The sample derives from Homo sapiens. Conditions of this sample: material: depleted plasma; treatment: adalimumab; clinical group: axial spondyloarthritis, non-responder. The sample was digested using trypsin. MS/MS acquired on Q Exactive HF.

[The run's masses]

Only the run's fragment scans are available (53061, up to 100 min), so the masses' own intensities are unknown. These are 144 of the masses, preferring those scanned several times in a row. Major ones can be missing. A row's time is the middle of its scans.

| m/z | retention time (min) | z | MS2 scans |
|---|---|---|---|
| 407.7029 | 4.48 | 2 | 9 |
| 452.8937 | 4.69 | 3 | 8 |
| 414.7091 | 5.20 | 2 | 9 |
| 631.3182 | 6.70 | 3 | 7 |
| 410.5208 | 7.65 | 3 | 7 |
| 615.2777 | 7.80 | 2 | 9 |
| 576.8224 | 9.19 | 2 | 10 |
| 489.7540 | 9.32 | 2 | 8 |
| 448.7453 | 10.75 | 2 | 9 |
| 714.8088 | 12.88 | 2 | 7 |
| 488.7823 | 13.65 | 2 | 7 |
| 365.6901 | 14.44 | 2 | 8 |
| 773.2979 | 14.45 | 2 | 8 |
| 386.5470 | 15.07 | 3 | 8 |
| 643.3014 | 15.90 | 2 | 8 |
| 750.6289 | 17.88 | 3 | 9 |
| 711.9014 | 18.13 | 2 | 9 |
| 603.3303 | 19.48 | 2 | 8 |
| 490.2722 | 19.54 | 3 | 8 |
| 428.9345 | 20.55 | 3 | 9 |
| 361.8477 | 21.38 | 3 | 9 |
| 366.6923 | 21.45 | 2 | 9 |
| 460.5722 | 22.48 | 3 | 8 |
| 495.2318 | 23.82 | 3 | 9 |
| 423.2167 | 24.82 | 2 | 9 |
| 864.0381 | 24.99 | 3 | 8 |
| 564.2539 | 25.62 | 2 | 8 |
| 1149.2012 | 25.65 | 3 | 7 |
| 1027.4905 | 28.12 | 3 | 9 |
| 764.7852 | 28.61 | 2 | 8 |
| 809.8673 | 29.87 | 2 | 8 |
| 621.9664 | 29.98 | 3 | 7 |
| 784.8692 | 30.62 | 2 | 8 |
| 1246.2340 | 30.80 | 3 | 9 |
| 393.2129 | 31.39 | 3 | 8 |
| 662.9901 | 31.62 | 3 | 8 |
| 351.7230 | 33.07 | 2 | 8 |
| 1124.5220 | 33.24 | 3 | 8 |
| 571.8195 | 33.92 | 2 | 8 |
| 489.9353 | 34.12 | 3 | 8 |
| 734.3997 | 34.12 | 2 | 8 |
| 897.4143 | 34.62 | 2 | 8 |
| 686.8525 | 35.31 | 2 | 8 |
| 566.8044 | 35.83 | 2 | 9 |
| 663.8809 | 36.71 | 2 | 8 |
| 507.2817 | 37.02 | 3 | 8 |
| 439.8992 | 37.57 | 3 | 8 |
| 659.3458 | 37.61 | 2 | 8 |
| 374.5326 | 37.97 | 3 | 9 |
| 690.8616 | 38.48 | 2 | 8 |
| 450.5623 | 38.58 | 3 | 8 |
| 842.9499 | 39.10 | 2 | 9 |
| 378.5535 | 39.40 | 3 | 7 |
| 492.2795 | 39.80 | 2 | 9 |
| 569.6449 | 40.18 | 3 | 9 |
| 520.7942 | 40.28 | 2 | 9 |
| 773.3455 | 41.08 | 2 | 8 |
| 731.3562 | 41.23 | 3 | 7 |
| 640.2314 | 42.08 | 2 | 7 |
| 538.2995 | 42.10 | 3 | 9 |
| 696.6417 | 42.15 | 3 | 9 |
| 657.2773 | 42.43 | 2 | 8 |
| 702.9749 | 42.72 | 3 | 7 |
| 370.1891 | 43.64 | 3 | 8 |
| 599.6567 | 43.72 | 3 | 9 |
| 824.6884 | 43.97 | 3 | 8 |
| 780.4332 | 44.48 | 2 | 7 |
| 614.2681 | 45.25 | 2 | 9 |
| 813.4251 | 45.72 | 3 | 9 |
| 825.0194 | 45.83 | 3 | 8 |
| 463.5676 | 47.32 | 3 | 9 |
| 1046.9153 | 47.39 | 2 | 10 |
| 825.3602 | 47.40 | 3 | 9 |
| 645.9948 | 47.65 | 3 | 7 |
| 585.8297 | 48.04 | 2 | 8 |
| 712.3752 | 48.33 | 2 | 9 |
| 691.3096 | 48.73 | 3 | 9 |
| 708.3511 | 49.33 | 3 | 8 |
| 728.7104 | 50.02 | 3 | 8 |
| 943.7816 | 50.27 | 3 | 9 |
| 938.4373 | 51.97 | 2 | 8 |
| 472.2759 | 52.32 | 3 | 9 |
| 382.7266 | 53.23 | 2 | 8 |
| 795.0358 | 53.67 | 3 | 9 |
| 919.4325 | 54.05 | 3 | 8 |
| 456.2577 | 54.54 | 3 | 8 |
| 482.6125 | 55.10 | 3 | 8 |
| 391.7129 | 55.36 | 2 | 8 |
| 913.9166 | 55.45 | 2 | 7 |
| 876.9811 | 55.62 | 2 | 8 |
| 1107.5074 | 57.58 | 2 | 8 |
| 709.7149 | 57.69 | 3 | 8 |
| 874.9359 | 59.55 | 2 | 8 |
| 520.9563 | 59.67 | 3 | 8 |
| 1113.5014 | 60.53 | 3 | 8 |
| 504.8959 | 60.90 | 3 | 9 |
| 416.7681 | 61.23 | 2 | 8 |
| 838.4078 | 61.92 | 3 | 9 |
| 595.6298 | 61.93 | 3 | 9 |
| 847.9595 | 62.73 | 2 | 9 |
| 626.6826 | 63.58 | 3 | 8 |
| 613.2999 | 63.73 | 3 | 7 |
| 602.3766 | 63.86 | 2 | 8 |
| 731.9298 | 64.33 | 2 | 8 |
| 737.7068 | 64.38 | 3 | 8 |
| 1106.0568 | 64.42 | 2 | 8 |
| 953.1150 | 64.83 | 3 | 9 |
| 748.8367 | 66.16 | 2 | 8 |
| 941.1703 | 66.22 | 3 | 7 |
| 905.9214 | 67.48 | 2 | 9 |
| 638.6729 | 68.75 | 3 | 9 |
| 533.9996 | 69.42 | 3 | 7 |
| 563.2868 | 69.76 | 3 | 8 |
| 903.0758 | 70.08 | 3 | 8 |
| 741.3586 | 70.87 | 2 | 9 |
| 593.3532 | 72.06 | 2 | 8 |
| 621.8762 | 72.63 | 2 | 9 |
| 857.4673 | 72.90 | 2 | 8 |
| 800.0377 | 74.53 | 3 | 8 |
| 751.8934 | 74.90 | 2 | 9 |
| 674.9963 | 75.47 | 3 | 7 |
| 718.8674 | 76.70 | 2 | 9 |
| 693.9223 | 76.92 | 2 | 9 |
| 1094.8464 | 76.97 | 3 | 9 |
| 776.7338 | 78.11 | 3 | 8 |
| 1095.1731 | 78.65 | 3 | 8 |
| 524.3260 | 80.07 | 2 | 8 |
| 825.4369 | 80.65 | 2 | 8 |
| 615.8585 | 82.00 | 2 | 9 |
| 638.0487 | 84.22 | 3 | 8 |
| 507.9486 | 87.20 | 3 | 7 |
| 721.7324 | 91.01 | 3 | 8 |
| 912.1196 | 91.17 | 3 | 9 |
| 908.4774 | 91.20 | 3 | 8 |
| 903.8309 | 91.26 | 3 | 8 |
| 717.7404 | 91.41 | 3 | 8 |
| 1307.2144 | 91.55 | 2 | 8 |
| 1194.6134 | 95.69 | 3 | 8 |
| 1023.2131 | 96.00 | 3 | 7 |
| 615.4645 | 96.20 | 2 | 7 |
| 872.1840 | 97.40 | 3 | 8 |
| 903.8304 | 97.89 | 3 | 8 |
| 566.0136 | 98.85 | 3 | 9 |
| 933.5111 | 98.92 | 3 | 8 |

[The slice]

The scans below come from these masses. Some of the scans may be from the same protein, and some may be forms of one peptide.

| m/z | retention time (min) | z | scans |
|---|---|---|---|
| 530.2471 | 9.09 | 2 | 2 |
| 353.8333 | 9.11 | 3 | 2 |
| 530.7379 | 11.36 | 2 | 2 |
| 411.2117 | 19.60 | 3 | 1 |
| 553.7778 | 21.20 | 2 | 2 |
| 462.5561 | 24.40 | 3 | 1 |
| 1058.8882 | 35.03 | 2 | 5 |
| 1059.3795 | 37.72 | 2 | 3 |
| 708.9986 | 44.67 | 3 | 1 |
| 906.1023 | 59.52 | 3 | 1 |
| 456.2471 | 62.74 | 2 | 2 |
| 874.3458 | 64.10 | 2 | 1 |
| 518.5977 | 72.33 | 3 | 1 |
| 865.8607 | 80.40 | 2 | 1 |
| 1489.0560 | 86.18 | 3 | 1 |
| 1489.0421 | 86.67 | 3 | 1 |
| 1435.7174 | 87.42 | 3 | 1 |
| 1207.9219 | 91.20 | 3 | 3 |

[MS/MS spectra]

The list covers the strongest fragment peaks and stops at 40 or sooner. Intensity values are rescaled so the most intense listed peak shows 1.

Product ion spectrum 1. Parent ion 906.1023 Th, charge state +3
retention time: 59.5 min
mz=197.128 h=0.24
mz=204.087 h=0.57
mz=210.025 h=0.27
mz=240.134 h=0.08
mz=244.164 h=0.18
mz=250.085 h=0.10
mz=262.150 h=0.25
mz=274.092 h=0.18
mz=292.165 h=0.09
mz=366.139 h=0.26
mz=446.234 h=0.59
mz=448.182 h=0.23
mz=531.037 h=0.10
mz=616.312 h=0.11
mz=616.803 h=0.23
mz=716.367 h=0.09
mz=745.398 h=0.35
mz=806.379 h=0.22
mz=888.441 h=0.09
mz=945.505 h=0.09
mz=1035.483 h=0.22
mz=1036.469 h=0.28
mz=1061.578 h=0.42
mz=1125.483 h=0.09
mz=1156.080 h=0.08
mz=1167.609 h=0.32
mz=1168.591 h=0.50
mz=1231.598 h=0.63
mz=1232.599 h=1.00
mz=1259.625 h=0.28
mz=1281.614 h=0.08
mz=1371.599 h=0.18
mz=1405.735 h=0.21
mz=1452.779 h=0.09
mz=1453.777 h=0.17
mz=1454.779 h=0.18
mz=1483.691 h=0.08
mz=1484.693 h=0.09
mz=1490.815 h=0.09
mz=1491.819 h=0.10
Candidate: EKFSDASYQ(+0.98)SINIPVTQNM(+15.99)VPSSR isolated at M+1
Chance of being right: 40%
Could also be: EKFSDASYQSINIPVTQ(+0.98)NM(+15.99)VPSSR isolated at M+1 (35%); EKFSDASYQSIN(+0.98)IPVTQ(+0.98)NM(+15.99)VPSSR (10%)
Protein: Complement C5 (C5, P01031)
What each peak is, taking the likeliest candidate: 1232.599 (y11 isotope), 1231.598 (y11), 446.234 (y4), 1167.609 (y11-CH4SO), 262.150 (y2), 1035.483 (y9), 806.379 (y7), 1371.599 (b12), 616.312 (y11++), 1484.693 (b13), 240.134 (b2-H2O)

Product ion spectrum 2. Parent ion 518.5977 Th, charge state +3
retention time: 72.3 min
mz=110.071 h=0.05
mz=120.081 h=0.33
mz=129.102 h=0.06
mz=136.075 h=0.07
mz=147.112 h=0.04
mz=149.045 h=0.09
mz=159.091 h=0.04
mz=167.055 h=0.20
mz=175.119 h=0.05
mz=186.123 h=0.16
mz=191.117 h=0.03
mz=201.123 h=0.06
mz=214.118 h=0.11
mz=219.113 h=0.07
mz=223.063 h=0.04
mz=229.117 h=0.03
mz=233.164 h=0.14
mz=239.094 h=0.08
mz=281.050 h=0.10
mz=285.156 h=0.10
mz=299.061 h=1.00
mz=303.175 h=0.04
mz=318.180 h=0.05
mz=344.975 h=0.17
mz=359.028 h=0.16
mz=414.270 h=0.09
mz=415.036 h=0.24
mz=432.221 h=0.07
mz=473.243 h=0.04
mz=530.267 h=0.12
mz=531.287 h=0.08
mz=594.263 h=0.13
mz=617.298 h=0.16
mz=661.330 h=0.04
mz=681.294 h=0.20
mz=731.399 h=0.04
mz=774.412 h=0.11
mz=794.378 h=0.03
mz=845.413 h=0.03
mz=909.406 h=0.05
Candidate: NVAFVIDISGSM(+15.99)AGR isolated at M+1
Chance of being right: 99%
Protein: Inter-alpha-trypsin inhibitor heavy chain H3 (ITIH3, Q06033)
What each peak is: 120.081 (imm F), 681.294 (y7), 186.123 (a2), 617.298 (y7-CH4SO), 594.263 (y6), 530.267 (y6-CH4SO), 214.118 (b2), 285.156 (b3), 531.287 (b5), 432.221 (b4), 175.119 (y1), 909.406 (y9), 318.180 (internal-VAF), 303.175 (y3), 473.243 (y5-CH4SO), 661.330 (y13-H2O++), 794.378 (y8)

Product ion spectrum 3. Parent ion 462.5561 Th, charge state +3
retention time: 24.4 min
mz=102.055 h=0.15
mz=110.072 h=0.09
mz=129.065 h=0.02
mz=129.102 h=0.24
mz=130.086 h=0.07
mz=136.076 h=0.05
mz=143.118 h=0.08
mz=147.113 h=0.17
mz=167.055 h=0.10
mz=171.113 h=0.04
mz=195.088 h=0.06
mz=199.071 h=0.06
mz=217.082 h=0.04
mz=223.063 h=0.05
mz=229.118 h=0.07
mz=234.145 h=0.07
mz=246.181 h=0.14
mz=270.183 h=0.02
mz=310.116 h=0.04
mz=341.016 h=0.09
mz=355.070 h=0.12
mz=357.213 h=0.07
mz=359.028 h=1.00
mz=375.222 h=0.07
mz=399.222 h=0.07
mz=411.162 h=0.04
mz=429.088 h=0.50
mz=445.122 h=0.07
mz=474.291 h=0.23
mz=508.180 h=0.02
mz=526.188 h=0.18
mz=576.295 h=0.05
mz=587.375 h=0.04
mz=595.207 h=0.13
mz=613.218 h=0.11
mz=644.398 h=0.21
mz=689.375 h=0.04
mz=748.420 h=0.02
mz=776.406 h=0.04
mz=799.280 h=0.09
Candidate: HGN(+0.98)TDSEGIVEVK
Chance of being right: 98%
Protein: Complement factor I (CFI, P05156)
What each peak is: 129.102 (y1-H2O), 474.291 (y4), 644.398 (y6), 526.188 (b5), 147.113 (y1), 102.055 (imm E), 246.181 (y2), 595.207 (b6-H2O), 613.218 (b6), 799.280 (b8), 110.072 (imm H), 375.222 (y3), 399.222 (internal-EGIV), 357.213 (y3-H2O), 130.086 (y1-NH3), 195.088 (b2), 411.162 (b4), 587.375 (y5), 310.116 (b3), 270.183 (internal-GIV), 508.180 (b5-H2O)

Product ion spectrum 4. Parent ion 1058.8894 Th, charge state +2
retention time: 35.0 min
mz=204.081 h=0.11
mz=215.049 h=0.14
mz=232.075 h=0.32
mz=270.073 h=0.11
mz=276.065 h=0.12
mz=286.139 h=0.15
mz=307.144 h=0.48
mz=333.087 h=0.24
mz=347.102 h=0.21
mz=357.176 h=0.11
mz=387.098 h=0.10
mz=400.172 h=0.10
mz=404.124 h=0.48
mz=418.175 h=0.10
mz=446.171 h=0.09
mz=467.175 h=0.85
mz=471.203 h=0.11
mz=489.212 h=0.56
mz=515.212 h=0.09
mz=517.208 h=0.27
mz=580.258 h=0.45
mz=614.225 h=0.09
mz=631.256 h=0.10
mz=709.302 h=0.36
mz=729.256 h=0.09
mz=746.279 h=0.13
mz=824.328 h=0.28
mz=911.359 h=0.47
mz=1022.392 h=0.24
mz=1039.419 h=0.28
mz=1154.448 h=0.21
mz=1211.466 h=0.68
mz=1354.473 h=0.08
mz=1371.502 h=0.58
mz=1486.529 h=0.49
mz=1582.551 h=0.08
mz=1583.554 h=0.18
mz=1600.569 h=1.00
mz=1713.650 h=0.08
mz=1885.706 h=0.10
Candidate: AC(+57.02)DGINDC(+57.02)GDQSDELC(+57.02)C(+57.02)K
Chance of being right: 99%
Protein: Complement factor I (CFI, P05156)
What each peak is: 1600.569 (y13), 467.175 (y3), 1211.466 (y10), 1371.502 (y11), 489.212 (a5), 1486.529 (y12), 307.144 (y2), 404.124 (b4), 911.359 (y7), 580.258 (y4), 709.302 (y5), 232.075 (b2), 1039.419 (y8), 824.328 (y6), 517.208 (b5), 333.087 (internal-C(+57.02)DG), 1022.392 (y8-NH3), 347.102 (b3), 1154.448 (y9), 1583.554 (y13-NH3), 286.139 (internal-DGI), 746.279 (b7), 276.065 (internal-C(+57.02)D), 204.081 (a2), 631.256 (b6), 1885.706 (y16), 446.171 (internal-C(+57.02)DGI), 614.225 (b6-NH3), 729.256 (b7-NH3), 1582.551 (y13-H2O), 1713.650 (y14), 1354.473 (y11-NH3)

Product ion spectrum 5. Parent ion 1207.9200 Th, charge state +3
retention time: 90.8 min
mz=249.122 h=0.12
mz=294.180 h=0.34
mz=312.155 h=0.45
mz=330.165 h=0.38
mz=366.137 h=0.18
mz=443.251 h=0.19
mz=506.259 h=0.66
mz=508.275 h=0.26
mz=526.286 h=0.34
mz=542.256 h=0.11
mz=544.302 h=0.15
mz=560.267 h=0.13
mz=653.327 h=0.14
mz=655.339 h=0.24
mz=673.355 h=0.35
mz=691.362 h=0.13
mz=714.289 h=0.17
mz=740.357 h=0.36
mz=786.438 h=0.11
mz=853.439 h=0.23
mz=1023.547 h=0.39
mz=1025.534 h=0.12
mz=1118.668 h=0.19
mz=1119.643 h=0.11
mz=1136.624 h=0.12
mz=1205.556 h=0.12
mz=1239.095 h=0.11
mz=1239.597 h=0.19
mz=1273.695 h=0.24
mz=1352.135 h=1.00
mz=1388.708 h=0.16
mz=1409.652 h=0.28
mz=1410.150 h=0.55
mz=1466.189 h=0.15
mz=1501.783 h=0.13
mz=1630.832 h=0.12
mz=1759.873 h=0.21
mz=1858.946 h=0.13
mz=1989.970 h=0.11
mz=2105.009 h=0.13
Candidate: ETVLTFIDPEGSEVDMVEEIDHIGIISFPDFK
Chance of being right: 99%
Protein: Complement C5 (C5, P01031)
What each peak is: 1352.135 (y24++), 506.259 (y4), 1410.150 (y25++ isotope), 312.155 (b3-H2O), 1023.547 (y9), 330.165 (b3), 740.357 (y6), 673.355 (b6-H2O), 526.286 (b5-H2O), 294.180 (y2), 1409.652 (y25++), 1273.695 (y11), 853.439 (y7), 1759.873 (y15), 1239.597 (y22++ isotope), 443.251 (b4), 1388.708 (y12), 1466.189 (y26++), 544.302 (b5), 653.327 (y5), 691.362 (b6), 1501.783 (y13), 2105.009 (y18), 1858.946 (y16), 1136.624 (y10), 1630.832 (y14), 249.122 (internal-TF), 1239.095 (y22++), 1989.970 (y17), 786.438 (b7-H2O)

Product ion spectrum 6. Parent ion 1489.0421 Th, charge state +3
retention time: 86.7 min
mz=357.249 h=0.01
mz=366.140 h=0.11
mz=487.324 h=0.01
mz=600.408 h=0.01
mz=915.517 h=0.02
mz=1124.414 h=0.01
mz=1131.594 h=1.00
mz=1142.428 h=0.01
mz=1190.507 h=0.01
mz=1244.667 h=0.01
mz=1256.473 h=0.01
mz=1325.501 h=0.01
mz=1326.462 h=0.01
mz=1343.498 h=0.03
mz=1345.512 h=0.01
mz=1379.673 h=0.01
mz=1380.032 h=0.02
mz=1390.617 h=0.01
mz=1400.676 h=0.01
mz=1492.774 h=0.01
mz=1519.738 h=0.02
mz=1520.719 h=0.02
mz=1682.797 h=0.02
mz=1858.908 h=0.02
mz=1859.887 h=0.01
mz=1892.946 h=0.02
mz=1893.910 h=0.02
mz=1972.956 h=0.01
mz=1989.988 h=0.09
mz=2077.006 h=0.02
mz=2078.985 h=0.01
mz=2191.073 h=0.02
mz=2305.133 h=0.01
Candidate: YVEQNQNSIC(+57.02)NSLLWLVENYQLDN(+0.98)GSFKENSQYQPIK isolated at M+1
Chance of being right: 40%
Protein: Complement C5 (C5, P01031), if the peptide is right
What each peak is: 2191.073 (b18), 357.249 (y3), 1972.956 (y33++), 2305.133 (b19)

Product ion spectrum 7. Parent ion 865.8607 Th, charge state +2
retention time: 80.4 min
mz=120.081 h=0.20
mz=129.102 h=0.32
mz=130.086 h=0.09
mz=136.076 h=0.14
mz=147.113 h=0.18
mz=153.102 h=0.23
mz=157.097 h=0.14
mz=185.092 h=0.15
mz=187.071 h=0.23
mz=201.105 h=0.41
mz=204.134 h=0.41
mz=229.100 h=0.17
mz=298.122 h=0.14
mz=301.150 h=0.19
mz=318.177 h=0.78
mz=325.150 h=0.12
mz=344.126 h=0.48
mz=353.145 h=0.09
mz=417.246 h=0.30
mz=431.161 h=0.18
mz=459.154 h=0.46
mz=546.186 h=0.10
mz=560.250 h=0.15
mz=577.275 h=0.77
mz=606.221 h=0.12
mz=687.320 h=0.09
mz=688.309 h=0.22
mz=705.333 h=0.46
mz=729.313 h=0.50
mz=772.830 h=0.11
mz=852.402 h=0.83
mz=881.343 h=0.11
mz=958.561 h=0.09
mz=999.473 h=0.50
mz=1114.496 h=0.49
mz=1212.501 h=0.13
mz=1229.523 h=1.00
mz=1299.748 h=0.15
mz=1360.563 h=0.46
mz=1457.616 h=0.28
Candidate: ADSPMDDFFQC(+57.02)VNGK
Chance of being right: 99%
Protein: Complement factor I (CFI, P05156)
What each peak is: 1229.523 (y10), 852.402 (y7), 318.177 (y3), 577.275 (y5), 999.473 (y8), 729.313 (y12++), 1114.496 (y9), 344.126 (internal-PMD), 459.154 (internal-PMDD), 1360.563 (y11), 705.333 (y6), 201.105 (internal-PM-CO), 204.134 (y2), 129.102 (y1-H2O), 417.246 (y4), 1457.616 (y12), 187.071 (b2), 688.309 (y6-NH3), 120.081 (imm F), 301.150 (y3-NH3), 431.161 (internal-DSPM), 147.113 (y1), 229.100 (internal-PM), 560.250 (y5-NH3), 185.092 (internal-SP), 157.097 (internal-SP-CO), 1212.501 (y10-NH3), 606.221 (internal-PMDDF), 772.830 (y13++), 353.145 (b4-H2O), 130.086 (y1-NH3)

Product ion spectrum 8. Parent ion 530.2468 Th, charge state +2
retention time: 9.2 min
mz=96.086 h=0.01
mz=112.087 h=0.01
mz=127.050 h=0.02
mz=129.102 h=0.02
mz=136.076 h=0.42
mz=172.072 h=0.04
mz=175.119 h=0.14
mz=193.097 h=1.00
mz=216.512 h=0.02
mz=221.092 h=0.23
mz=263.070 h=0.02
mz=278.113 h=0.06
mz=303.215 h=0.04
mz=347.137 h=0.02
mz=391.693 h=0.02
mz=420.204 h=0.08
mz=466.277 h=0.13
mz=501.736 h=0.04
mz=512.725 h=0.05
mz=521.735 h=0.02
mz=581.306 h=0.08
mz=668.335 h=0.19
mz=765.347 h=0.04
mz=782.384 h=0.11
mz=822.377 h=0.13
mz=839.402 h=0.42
Candidate: GYGNSDYKR
Chance of being right: 99%
Protein: Complement C5 (C5, P01031)
What each peak is: 193.097 (a2), 136.076 (imm Y), 839.402 (y7), 221.092 (b2), 668.335 (y5), 175.119 (y1), 822.377 (y7-NH3), 466.277 (y3), 782.384 (y6), 581.306 (y4), 420.204 (y7++), 278.113 (b3), 172.072 (internal-GN), 765.347 (y6-NH3), 501.736 (y8++), 303.215 (y2), 521.735 (p-NH3++), 391.693 (y6++), 112.087 (imm R-NH3)

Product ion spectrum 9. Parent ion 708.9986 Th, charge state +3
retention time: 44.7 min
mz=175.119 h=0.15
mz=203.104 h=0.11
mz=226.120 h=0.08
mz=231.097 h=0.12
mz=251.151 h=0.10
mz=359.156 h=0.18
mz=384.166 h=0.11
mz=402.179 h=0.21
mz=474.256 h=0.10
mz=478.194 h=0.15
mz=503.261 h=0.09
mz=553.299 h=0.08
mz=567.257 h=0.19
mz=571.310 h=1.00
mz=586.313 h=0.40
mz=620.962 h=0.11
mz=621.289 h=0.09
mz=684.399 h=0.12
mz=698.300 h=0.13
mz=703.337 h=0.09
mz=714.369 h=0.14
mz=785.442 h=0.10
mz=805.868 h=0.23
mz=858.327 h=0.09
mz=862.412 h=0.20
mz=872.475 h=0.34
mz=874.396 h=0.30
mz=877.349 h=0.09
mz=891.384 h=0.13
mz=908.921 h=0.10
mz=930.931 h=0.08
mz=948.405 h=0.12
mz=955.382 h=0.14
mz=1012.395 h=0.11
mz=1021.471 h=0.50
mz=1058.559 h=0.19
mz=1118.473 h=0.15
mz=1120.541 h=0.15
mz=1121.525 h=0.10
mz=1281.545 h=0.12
Candidate: YTHLSC(+57.02)DKVFC(+57.02)QPWQR
Chance of being right: 99%
Protein: Complement factor I (CFI, P05156)
What each peak is: 1021.471 (y7), 586.313 (y4), 874.396 (y6), 805.868 (y12++), 402.179 (b3), 862.412 (y13++), 175.119 (y1), 1120.541 (y8), 714.369 (y5), 620.962 (y14+++), 384.166 (b3-H2O), 877.349 (b7), 930.931 (y14++)
Further peaks fit a co-eluting peptide: EDSC(+57.02)QLGYSAGPC(+57.02)MGM(+15.99)TSR, charge 3, m/z 708.28; its peaks: 567.257 (y5), 698.300 (y6), 858.327 (y7), 955.382 (y8)

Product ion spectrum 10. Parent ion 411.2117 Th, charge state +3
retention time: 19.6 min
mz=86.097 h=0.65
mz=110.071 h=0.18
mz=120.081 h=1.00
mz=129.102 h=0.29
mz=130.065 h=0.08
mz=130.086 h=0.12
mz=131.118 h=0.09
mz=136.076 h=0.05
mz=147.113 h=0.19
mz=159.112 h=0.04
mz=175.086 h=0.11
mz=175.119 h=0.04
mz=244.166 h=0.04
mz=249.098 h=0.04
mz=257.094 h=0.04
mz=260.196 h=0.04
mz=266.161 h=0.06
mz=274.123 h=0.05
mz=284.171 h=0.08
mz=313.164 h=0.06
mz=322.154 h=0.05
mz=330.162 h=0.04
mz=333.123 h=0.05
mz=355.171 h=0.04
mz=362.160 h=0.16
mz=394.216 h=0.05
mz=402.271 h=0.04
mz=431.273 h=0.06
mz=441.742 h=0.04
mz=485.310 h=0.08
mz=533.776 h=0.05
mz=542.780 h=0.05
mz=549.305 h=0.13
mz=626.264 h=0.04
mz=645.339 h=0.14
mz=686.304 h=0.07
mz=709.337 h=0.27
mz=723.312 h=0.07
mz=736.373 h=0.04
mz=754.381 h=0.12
Candidate: FW(+15.99)KDNLQHK
Chance of being right: 90%
Protein: Complement C5 (C5, P01031)
What each peak is: 120.081 (imm F), 86.097 (imm L/I), 129.102 (y1-H2O), 147.113 (y1), 110.071 (imm H), 754.381 (y6), 130.086 (y1-NH3), 284.171 (y2), 266.161 (y2-H2O), 394.216 (y3-H2O), 542.780 (y8++), 533.776 (y8-H2O++), 322.154 (a2), 441.742 (y7++), 736.373 (y6-H2O)

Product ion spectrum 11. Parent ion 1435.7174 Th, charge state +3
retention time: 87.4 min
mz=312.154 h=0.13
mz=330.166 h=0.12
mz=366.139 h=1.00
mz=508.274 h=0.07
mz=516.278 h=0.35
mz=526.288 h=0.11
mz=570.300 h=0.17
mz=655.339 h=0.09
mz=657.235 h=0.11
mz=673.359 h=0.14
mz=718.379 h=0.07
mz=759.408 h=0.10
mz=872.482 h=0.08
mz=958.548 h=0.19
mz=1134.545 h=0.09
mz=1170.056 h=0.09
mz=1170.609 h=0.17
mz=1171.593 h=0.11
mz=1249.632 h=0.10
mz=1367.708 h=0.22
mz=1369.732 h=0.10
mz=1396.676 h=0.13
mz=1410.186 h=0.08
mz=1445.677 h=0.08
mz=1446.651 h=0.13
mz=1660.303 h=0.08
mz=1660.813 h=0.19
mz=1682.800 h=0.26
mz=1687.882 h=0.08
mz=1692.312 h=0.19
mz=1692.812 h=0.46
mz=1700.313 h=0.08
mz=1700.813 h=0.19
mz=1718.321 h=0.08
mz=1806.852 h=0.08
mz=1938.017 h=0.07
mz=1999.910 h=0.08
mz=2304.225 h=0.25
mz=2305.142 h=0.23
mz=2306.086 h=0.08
Candidate: ETVLTFIDPEGSEVDM(+15.99)VEEIDHIGIISFPDFKIPSNPR isolated at M+3
Chance of being right: 55%
Protein: Complement C5 (C5, P01031), if the peptide is right
What each peak is: 1692.812 (y30++ isotope), 1692.312 (y30++), 958.548 (y8), 570.300 (y5), 1170.609 (y10), 673.359 (b6-H2O), 312.154 (b3-H2O), 330.166 (b3), 526.288 (b5-H2O), 759.408 (y13++)

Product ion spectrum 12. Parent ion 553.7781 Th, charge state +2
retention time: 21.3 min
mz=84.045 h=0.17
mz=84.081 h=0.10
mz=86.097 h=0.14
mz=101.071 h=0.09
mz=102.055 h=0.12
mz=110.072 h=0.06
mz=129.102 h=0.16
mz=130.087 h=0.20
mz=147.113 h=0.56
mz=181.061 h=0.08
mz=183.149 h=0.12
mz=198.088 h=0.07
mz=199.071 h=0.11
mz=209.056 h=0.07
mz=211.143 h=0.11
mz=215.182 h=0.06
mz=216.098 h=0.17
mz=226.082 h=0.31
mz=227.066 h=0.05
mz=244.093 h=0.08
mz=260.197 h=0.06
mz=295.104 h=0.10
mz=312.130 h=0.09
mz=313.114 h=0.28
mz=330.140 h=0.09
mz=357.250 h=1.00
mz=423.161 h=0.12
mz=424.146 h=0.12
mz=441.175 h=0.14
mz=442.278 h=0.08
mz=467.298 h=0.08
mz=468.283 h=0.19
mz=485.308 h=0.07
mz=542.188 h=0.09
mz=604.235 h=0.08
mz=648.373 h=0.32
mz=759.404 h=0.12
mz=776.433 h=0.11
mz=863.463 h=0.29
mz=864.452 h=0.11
Candidate: ENSQYQPIK
Chance of being right: 99%
Protein: Complement C5 (C5, P01031)
What each peak is: 357.250 (y3), 147.113 (y1), 648.373 (y5), 226.082 (b2-H2O), 863.463 (y7), 313.114 (b3-H2O), 130.087 (y1-NH3), 468.283 (y4-NH3), 216.098 (a2), 84.045 (imm E-H2O), 129.102 (y1-H2O), 441.175 (b4-H2O), 86.097 (imm L/I), 183.149 (internal-PI-CO), 102.055 (a1), 759.404 (y6-NH3), 776.433 (y6), 211.143 (internal-PI), 84.081 (imm K-NH3), 101.071 (imm Q), 330.140 (internal-NSQ), 312.130 (internal-NSQ-H2O), 467.298 (y4-H2O), 244.093 (b2), 604.235 (b5-H2O), 485.308 (y4), 260.197 (y2), 227.066 (b2-NH3)

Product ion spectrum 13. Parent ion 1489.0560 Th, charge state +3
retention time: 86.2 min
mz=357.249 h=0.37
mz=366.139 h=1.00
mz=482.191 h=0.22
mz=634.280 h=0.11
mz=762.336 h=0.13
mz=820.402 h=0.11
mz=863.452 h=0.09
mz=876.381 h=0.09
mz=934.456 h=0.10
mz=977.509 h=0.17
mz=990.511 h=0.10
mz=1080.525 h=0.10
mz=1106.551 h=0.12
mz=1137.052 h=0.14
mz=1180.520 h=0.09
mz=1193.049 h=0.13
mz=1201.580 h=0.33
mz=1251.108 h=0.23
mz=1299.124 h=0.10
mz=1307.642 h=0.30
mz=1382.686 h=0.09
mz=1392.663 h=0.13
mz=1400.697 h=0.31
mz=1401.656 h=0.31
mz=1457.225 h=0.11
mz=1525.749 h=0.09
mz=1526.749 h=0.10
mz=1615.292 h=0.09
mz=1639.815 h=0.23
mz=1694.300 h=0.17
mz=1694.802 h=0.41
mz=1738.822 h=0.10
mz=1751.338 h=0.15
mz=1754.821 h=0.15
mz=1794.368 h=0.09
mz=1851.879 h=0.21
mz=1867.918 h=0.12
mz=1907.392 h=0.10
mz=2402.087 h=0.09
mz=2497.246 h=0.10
Candidate: YVEQNQNSIC(+57.02)NSLLWLVENYQLDNGSFKENSQYQPIK isolated at M+2
Chance of being right: 70%
Could also be: YVEQNQNSIC(+57.02)N(+0.98)SLLWLVENYQLDNGSFKENSQYQPIK isolated at M+1 (25%)
The 1 Da shift has two readings: isotope or deamidation.
Protein: Complement C5 (C5, P01031)
What each peak is, taking the likeliest candidate: 1694.802 (y28++ isotope), 357.249 (y3), 1201.580 (y20++), 1400.697 (y23++), 1307.642 (y22++), 1251.108 (y21++), 1639.815 (y14), 1694.300 (y28++), 977.509 (y8), 1754.821 (y15), 1137.052 (y19++), 762.336 (b6), 1193.049 (y20-NH3++), 1106.551 (y9), 1867.918 (y16), 820.402 (y14++), 1457.225 (y24++), 634.280 (b5), 1526.749 (y13 isotope), 934.456 (y16++), 1299.124 (y22-NH3++), 1794.368 (y30++), 2402.087 (y20), 876.381 (b7), 863.452 (y7), 1525.749 (y13)

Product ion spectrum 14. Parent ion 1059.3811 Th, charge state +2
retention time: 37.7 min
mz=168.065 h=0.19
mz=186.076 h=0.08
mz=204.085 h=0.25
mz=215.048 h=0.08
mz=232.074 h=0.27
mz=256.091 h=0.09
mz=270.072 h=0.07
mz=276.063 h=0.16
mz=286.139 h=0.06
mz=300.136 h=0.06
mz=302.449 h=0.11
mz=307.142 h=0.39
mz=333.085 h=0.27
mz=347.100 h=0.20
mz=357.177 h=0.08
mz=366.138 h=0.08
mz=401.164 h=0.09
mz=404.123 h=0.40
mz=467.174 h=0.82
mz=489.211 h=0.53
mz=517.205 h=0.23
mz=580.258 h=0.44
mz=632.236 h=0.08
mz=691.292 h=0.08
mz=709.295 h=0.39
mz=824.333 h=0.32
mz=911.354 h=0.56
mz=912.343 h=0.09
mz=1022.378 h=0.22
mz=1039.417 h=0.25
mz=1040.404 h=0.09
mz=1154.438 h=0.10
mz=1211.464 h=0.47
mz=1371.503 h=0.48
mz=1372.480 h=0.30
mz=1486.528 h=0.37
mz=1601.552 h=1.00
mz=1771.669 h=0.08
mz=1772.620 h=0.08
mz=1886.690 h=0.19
Against scan 4, the neutral mass is about 0.98 Da heavier. Recurring here: that scan's y5, y6, y7, y8, y9, y10, y11 and y12. Moved by the same mass: that scan's b6 to 632.236, y13 to 1601.552, y16 to 1886.690.
Candidate: AC(+57.02)DGIN(+0.98)DC(+57.02)GDQSDELC(+57.02)C(+57.02)K
Chance of being right: 99%
Protein: Complement factor I (CFI, P05156)
What each peak is: 1601.552 (y13), 467.174 (y3), 911.354 (y7), 489.211 (a5), 1371.503 (y11), 1211.464 (y10), 580.258 (y4), 404.123 (b4), 709.295 (y5), 307.142 (y2), 1486.528 (y12), 824.333 (y6), 333.085 (internal-C(+57.02)DG), 232.074 (b2), 1039.417 (y8), 517.205 (b5), 1022.378 (y8-NH3), 347.100 (b3), 1886.690 (y16), 276.063 (internal-C(+57.02)D), 1154.438 (y9), 401.164 (internal-DGIN(+0.98)), 691.292 (y5-H2O), 632.236 (b6), 1771.669 (y15), 286.139 (internal-DGI)

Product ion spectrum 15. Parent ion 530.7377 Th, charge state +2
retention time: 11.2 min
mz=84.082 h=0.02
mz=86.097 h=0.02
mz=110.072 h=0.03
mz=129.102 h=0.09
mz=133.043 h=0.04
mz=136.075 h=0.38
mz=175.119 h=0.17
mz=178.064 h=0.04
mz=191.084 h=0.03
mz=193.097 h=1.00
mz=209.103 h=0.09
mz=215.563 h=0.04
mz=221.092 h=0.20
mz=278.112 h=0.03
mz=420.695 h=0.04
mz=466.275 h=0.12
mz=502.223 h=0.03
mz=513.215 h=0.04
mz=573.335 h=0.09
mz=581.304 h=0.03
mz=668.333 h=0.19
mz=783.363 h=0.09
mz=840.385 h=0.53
Against scan 8, this peptide measures about 0.98 Da heavier. The peaks in common include that scan's b2, b3, y1, y3, y4 and y5. Moved by the same mass, divided by the ion's charge: that scan's y6 to 783.363, y7 to 840.385, y7++ to 420.695, y8++ to 502.223.
Candidate: GYGN(+0.98)SDYKR
Chance of being right: 99%
Protein: Complement C5 (C5, P01031)
What each peak is: 193.097 (a2), 840.385 (y7), 136.075 (imm Y), 221.092 (b2), 668.333 (y5), 175.119 (y1), 466.275 (y3), 783.363 (y6), 420.695 (y7++), 581.304 (y4), 502.223 (y8++), 278.112 (b3), 84.082 (imm K-NH3)

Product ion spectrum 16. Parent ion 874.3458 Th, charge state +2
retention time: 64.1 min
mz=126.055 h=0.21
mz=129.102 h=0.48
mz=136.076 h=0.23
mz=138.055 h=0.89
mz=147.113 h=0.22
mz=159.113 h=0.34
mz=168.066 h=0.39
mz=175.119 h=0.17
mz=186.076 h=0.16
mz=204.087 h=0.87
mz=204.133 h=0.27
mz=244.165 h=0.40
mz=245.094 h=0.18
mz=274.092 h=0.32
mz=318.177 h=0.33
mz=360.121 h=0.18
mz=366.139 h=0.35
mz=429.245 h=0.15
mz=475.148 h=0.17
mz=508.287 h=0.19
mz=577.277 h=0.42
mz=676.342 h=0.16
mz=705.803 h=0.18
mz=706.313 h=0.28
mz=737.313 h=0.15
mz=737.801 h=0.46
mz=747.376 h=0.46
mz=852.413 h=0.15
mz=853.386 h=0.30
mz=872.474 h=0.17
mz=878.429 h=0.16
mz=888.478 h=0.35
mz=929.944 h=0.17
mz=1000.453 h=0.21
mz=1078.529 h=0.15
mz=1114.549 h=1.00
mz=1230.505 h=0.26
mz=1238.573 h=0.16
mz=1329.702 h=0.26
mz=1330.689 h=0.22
Relative to scan 7, this peptide measures about 16.97 Da heavier. Shared peaks include that scan's y1, y2, y3 and y5. Moved by the same mass, divided by the ion's charge: scan 7's y12++ to 737.801.
Candidate: ADSPM(+15.99)DDFFQ(+0.98)C(+57.02)VNGK
Chance of being right: 98%
Protein: Complement factor I (CFI, P05156)
What each peak is: 129.102 (y1-H2O), 737.801 (y12++), 577.277 (y5), 318.177 (y3), 853.386 (y7), 706.313 (y6), 204.133 (y2), 1230.505 (y10), 147.113 (y1), 1000.453 (y8), 705.803 (y12-CH4SO++), 360.121 (internal-PM(+15.99)D), 475.148 (internal-PM(+15.99)DD)

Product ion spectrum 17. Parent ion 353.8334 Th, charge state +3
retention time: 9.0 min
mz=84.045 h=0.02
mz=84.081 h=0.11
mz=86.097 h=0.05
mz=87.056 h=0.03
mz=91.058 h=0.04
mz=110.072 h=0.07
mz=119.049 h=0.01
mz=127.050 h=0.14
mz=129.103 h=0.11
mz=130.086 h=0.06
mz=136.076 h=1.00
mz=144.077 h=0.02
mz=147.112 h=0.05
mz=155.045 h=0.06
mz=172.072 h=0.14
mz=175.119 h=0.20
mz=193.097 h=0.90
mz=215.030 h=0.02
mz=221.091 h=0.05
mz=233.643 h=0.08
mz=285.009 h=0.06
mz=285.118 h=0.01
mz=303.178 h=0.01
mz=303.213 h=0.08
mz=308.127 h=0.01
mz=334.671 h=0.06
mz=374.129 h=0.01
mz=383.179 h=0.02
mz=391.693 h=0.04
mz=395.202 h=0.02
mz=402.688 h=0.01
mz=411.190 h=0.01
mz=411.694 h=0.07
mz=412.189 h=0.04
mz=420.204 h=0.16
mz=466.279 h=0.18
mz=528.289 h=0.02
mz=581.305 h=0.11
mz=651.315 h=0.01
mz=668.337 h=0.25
Same neutral mass as scan 8, in a different charge state and at about the same time. The peaks in common include that scan's b2, y1, y2, y3, y4, y5, y6++ and y7++.
Candidate: GYGNSDYKR
Chance of being right: 99%
Protein: Complement C5 (C5, P01031)
What each peak is: 136.076 (imm Y), 193.097 (a2), 668.337 (y5), 175.119 (y1), 466.279 (y3), 420.204 (y7++), 172.072 (internal-GN), 581.305 (y4), 84.081 (imm K-NH3), 233.643 (y3++), 303.213 (y2), 411.694 (y7-NH3++), 334.671 (y5++), 221.091 (b2), 391.693 (y6++), 87.056 (imm N), 383.179 (y6-NH3++), 144.077 (internal-GN-CO), 374.129 (internal-GNSD), 651.315 (y5-NH3)

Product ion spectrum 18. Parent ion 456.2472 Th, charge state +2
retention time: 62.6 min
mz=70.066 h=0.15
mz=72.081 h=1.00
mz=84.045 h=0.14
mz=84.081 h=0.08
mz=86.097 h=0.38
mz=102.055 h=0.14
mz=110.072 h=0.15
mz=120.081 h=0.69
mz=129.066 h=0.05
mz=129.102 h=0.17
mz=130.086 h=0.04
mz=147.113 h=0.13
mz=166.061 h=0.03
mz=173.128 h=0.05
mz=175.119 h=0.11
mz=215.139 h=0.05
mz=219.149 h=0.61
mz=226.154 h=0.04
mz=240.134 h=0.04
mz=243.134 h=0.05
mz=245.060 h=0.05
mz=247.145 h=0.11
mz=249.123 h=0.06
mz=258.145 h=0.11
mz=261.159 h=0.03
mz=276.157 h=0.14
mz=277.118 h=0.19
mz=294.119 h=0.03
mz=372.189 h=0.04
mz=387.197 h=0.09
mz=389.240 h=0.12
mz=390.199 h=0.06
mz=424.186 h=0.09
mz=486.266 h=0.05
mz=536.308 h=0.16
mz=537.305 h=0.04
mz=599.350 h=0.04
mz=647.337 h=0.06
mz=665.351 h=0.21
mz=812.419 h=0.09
Candidate: VFQ(+0.98)FLEK
Chance of being right: 99%
Protein: Complement C5 (C5, P01031) (or a close relative)
What each peak is: 72.081 (imm V), 120.081 (imm F), 219.149 (a2), 86.097 (imm L/I), 665.351 (y5), 277.118 (internal-FQ(+0.98)), 129.102 (y1-H2O), 536.308 (y4), 84.045 (imm E-H2O), 102.055 (imm E), 276.157 (y2), 147.113 (y1), 389.240 (y3), 247.145 (b2), 258.145 (y2-H2O), 812.419 (y6), 424.186 (internal-FQ(+0.98)F), 84.081 (imm K-NH3), 249.123 (internal-FQ(+0.98)-CO), 647.337 (y5-H2O), 243.134 (internal-LE), 215.139 (internal-LE-CO), 130.086 (y1-NH3), 261.159 (internal-FL)

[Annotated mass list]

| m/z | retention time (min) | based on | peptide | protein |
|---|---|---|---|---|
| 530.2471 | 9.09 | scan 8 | GYGNSDYKR | C5 |
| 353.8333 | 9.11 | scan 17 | GYGNSDYKR | C5 |
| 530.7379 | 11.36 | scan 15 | GYGN(+0.98)SDYKR | C5 |
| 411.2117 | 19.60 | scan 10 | FW(+15.99)KDNLQHK | C5 |
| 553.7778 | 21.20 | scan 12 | ENSQYQPIK | C5 |
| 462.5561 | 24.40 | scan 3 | HGN(+0.98)TDSEGIVEVK | CFI |
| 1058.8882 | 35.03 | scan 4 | AC(+57.02)DGINDC(+57.02)GDQSDELC(+57.02)C(+57.02)K | CFI |
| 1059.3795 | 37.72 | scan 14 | AC(+57.02)DGIN(+0.98)DC(+57.02)GDQSDELC(+57.02)C(+57.02)K | CFI |
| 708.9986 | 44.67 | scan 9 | YTHLSC(+57.02)DKVFC(+57.02)QPWQR | CFI |
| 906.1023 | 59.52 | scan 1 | EKFSDASYQ(+0.98)SINIPVTQNM(+15.99)VPSSR isolated at M+1 (modification uncertain) | C5 |
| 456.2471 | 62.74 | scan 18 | VFQ(+0.98)FLEK | C5 (or a close relative) |
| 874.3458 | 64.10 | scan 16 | ADSPM(+15.99)DDFFQ(+0.98)C(+57.02)VNGK | CFI |
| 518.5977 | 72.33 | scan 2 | NVAFVIDISGSM(+15.99)AGR isolated at M+1 | ITIH3 |
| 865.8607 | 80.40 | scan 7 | ADSPMDDFFQC(+57.02)VNGK | CFI |
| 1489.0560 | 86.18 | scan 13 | YVEQNQNSIC(+57.02)NSLLWLVENYQLDNGSFKENSQYQPIK isolated at M+2 (uncertain) | C5 |
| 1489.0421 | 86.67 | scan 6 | YVEQNQNSIC(+57.02)NSLLWLVENYQLDN(+0.98)GSFKENSQYQPIK isolated at M+1 (only a guess) | C5, if the peptide is right |
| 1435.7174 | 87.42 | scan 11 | ETVLTFIDPEGSEVDM(+15.99)VEEIDHIGIISFPDFKIPSNPR isolated at M+3 (uncertain) | C5, if the peptide is right |
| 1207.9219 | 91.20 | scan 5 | ETVLTFIDPEGSEVDMVEEIDHIGIISFPDFK | C5 |

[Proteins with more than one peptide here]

- Scans 1, 5, 8, 10, 12, 13, 15, 17 and 18: 7 peptides of Complement C5 (C5, P01031). These scans cover residues 158-189, 516-539, 623-629, 1092-1128, 1227-1235 and 1393-1401 of its 1676 residues. 1 of the peptides could also come from a close relative. Scans 6 and 11 may belong here too.
- Scans 3, 4, 7, 9, 14 and 16: 4 peptides of Complement factor I (CFI, P05156). These scans cover residues 38-53, 118-130, 219-233 and 240-257 of its 583 residues.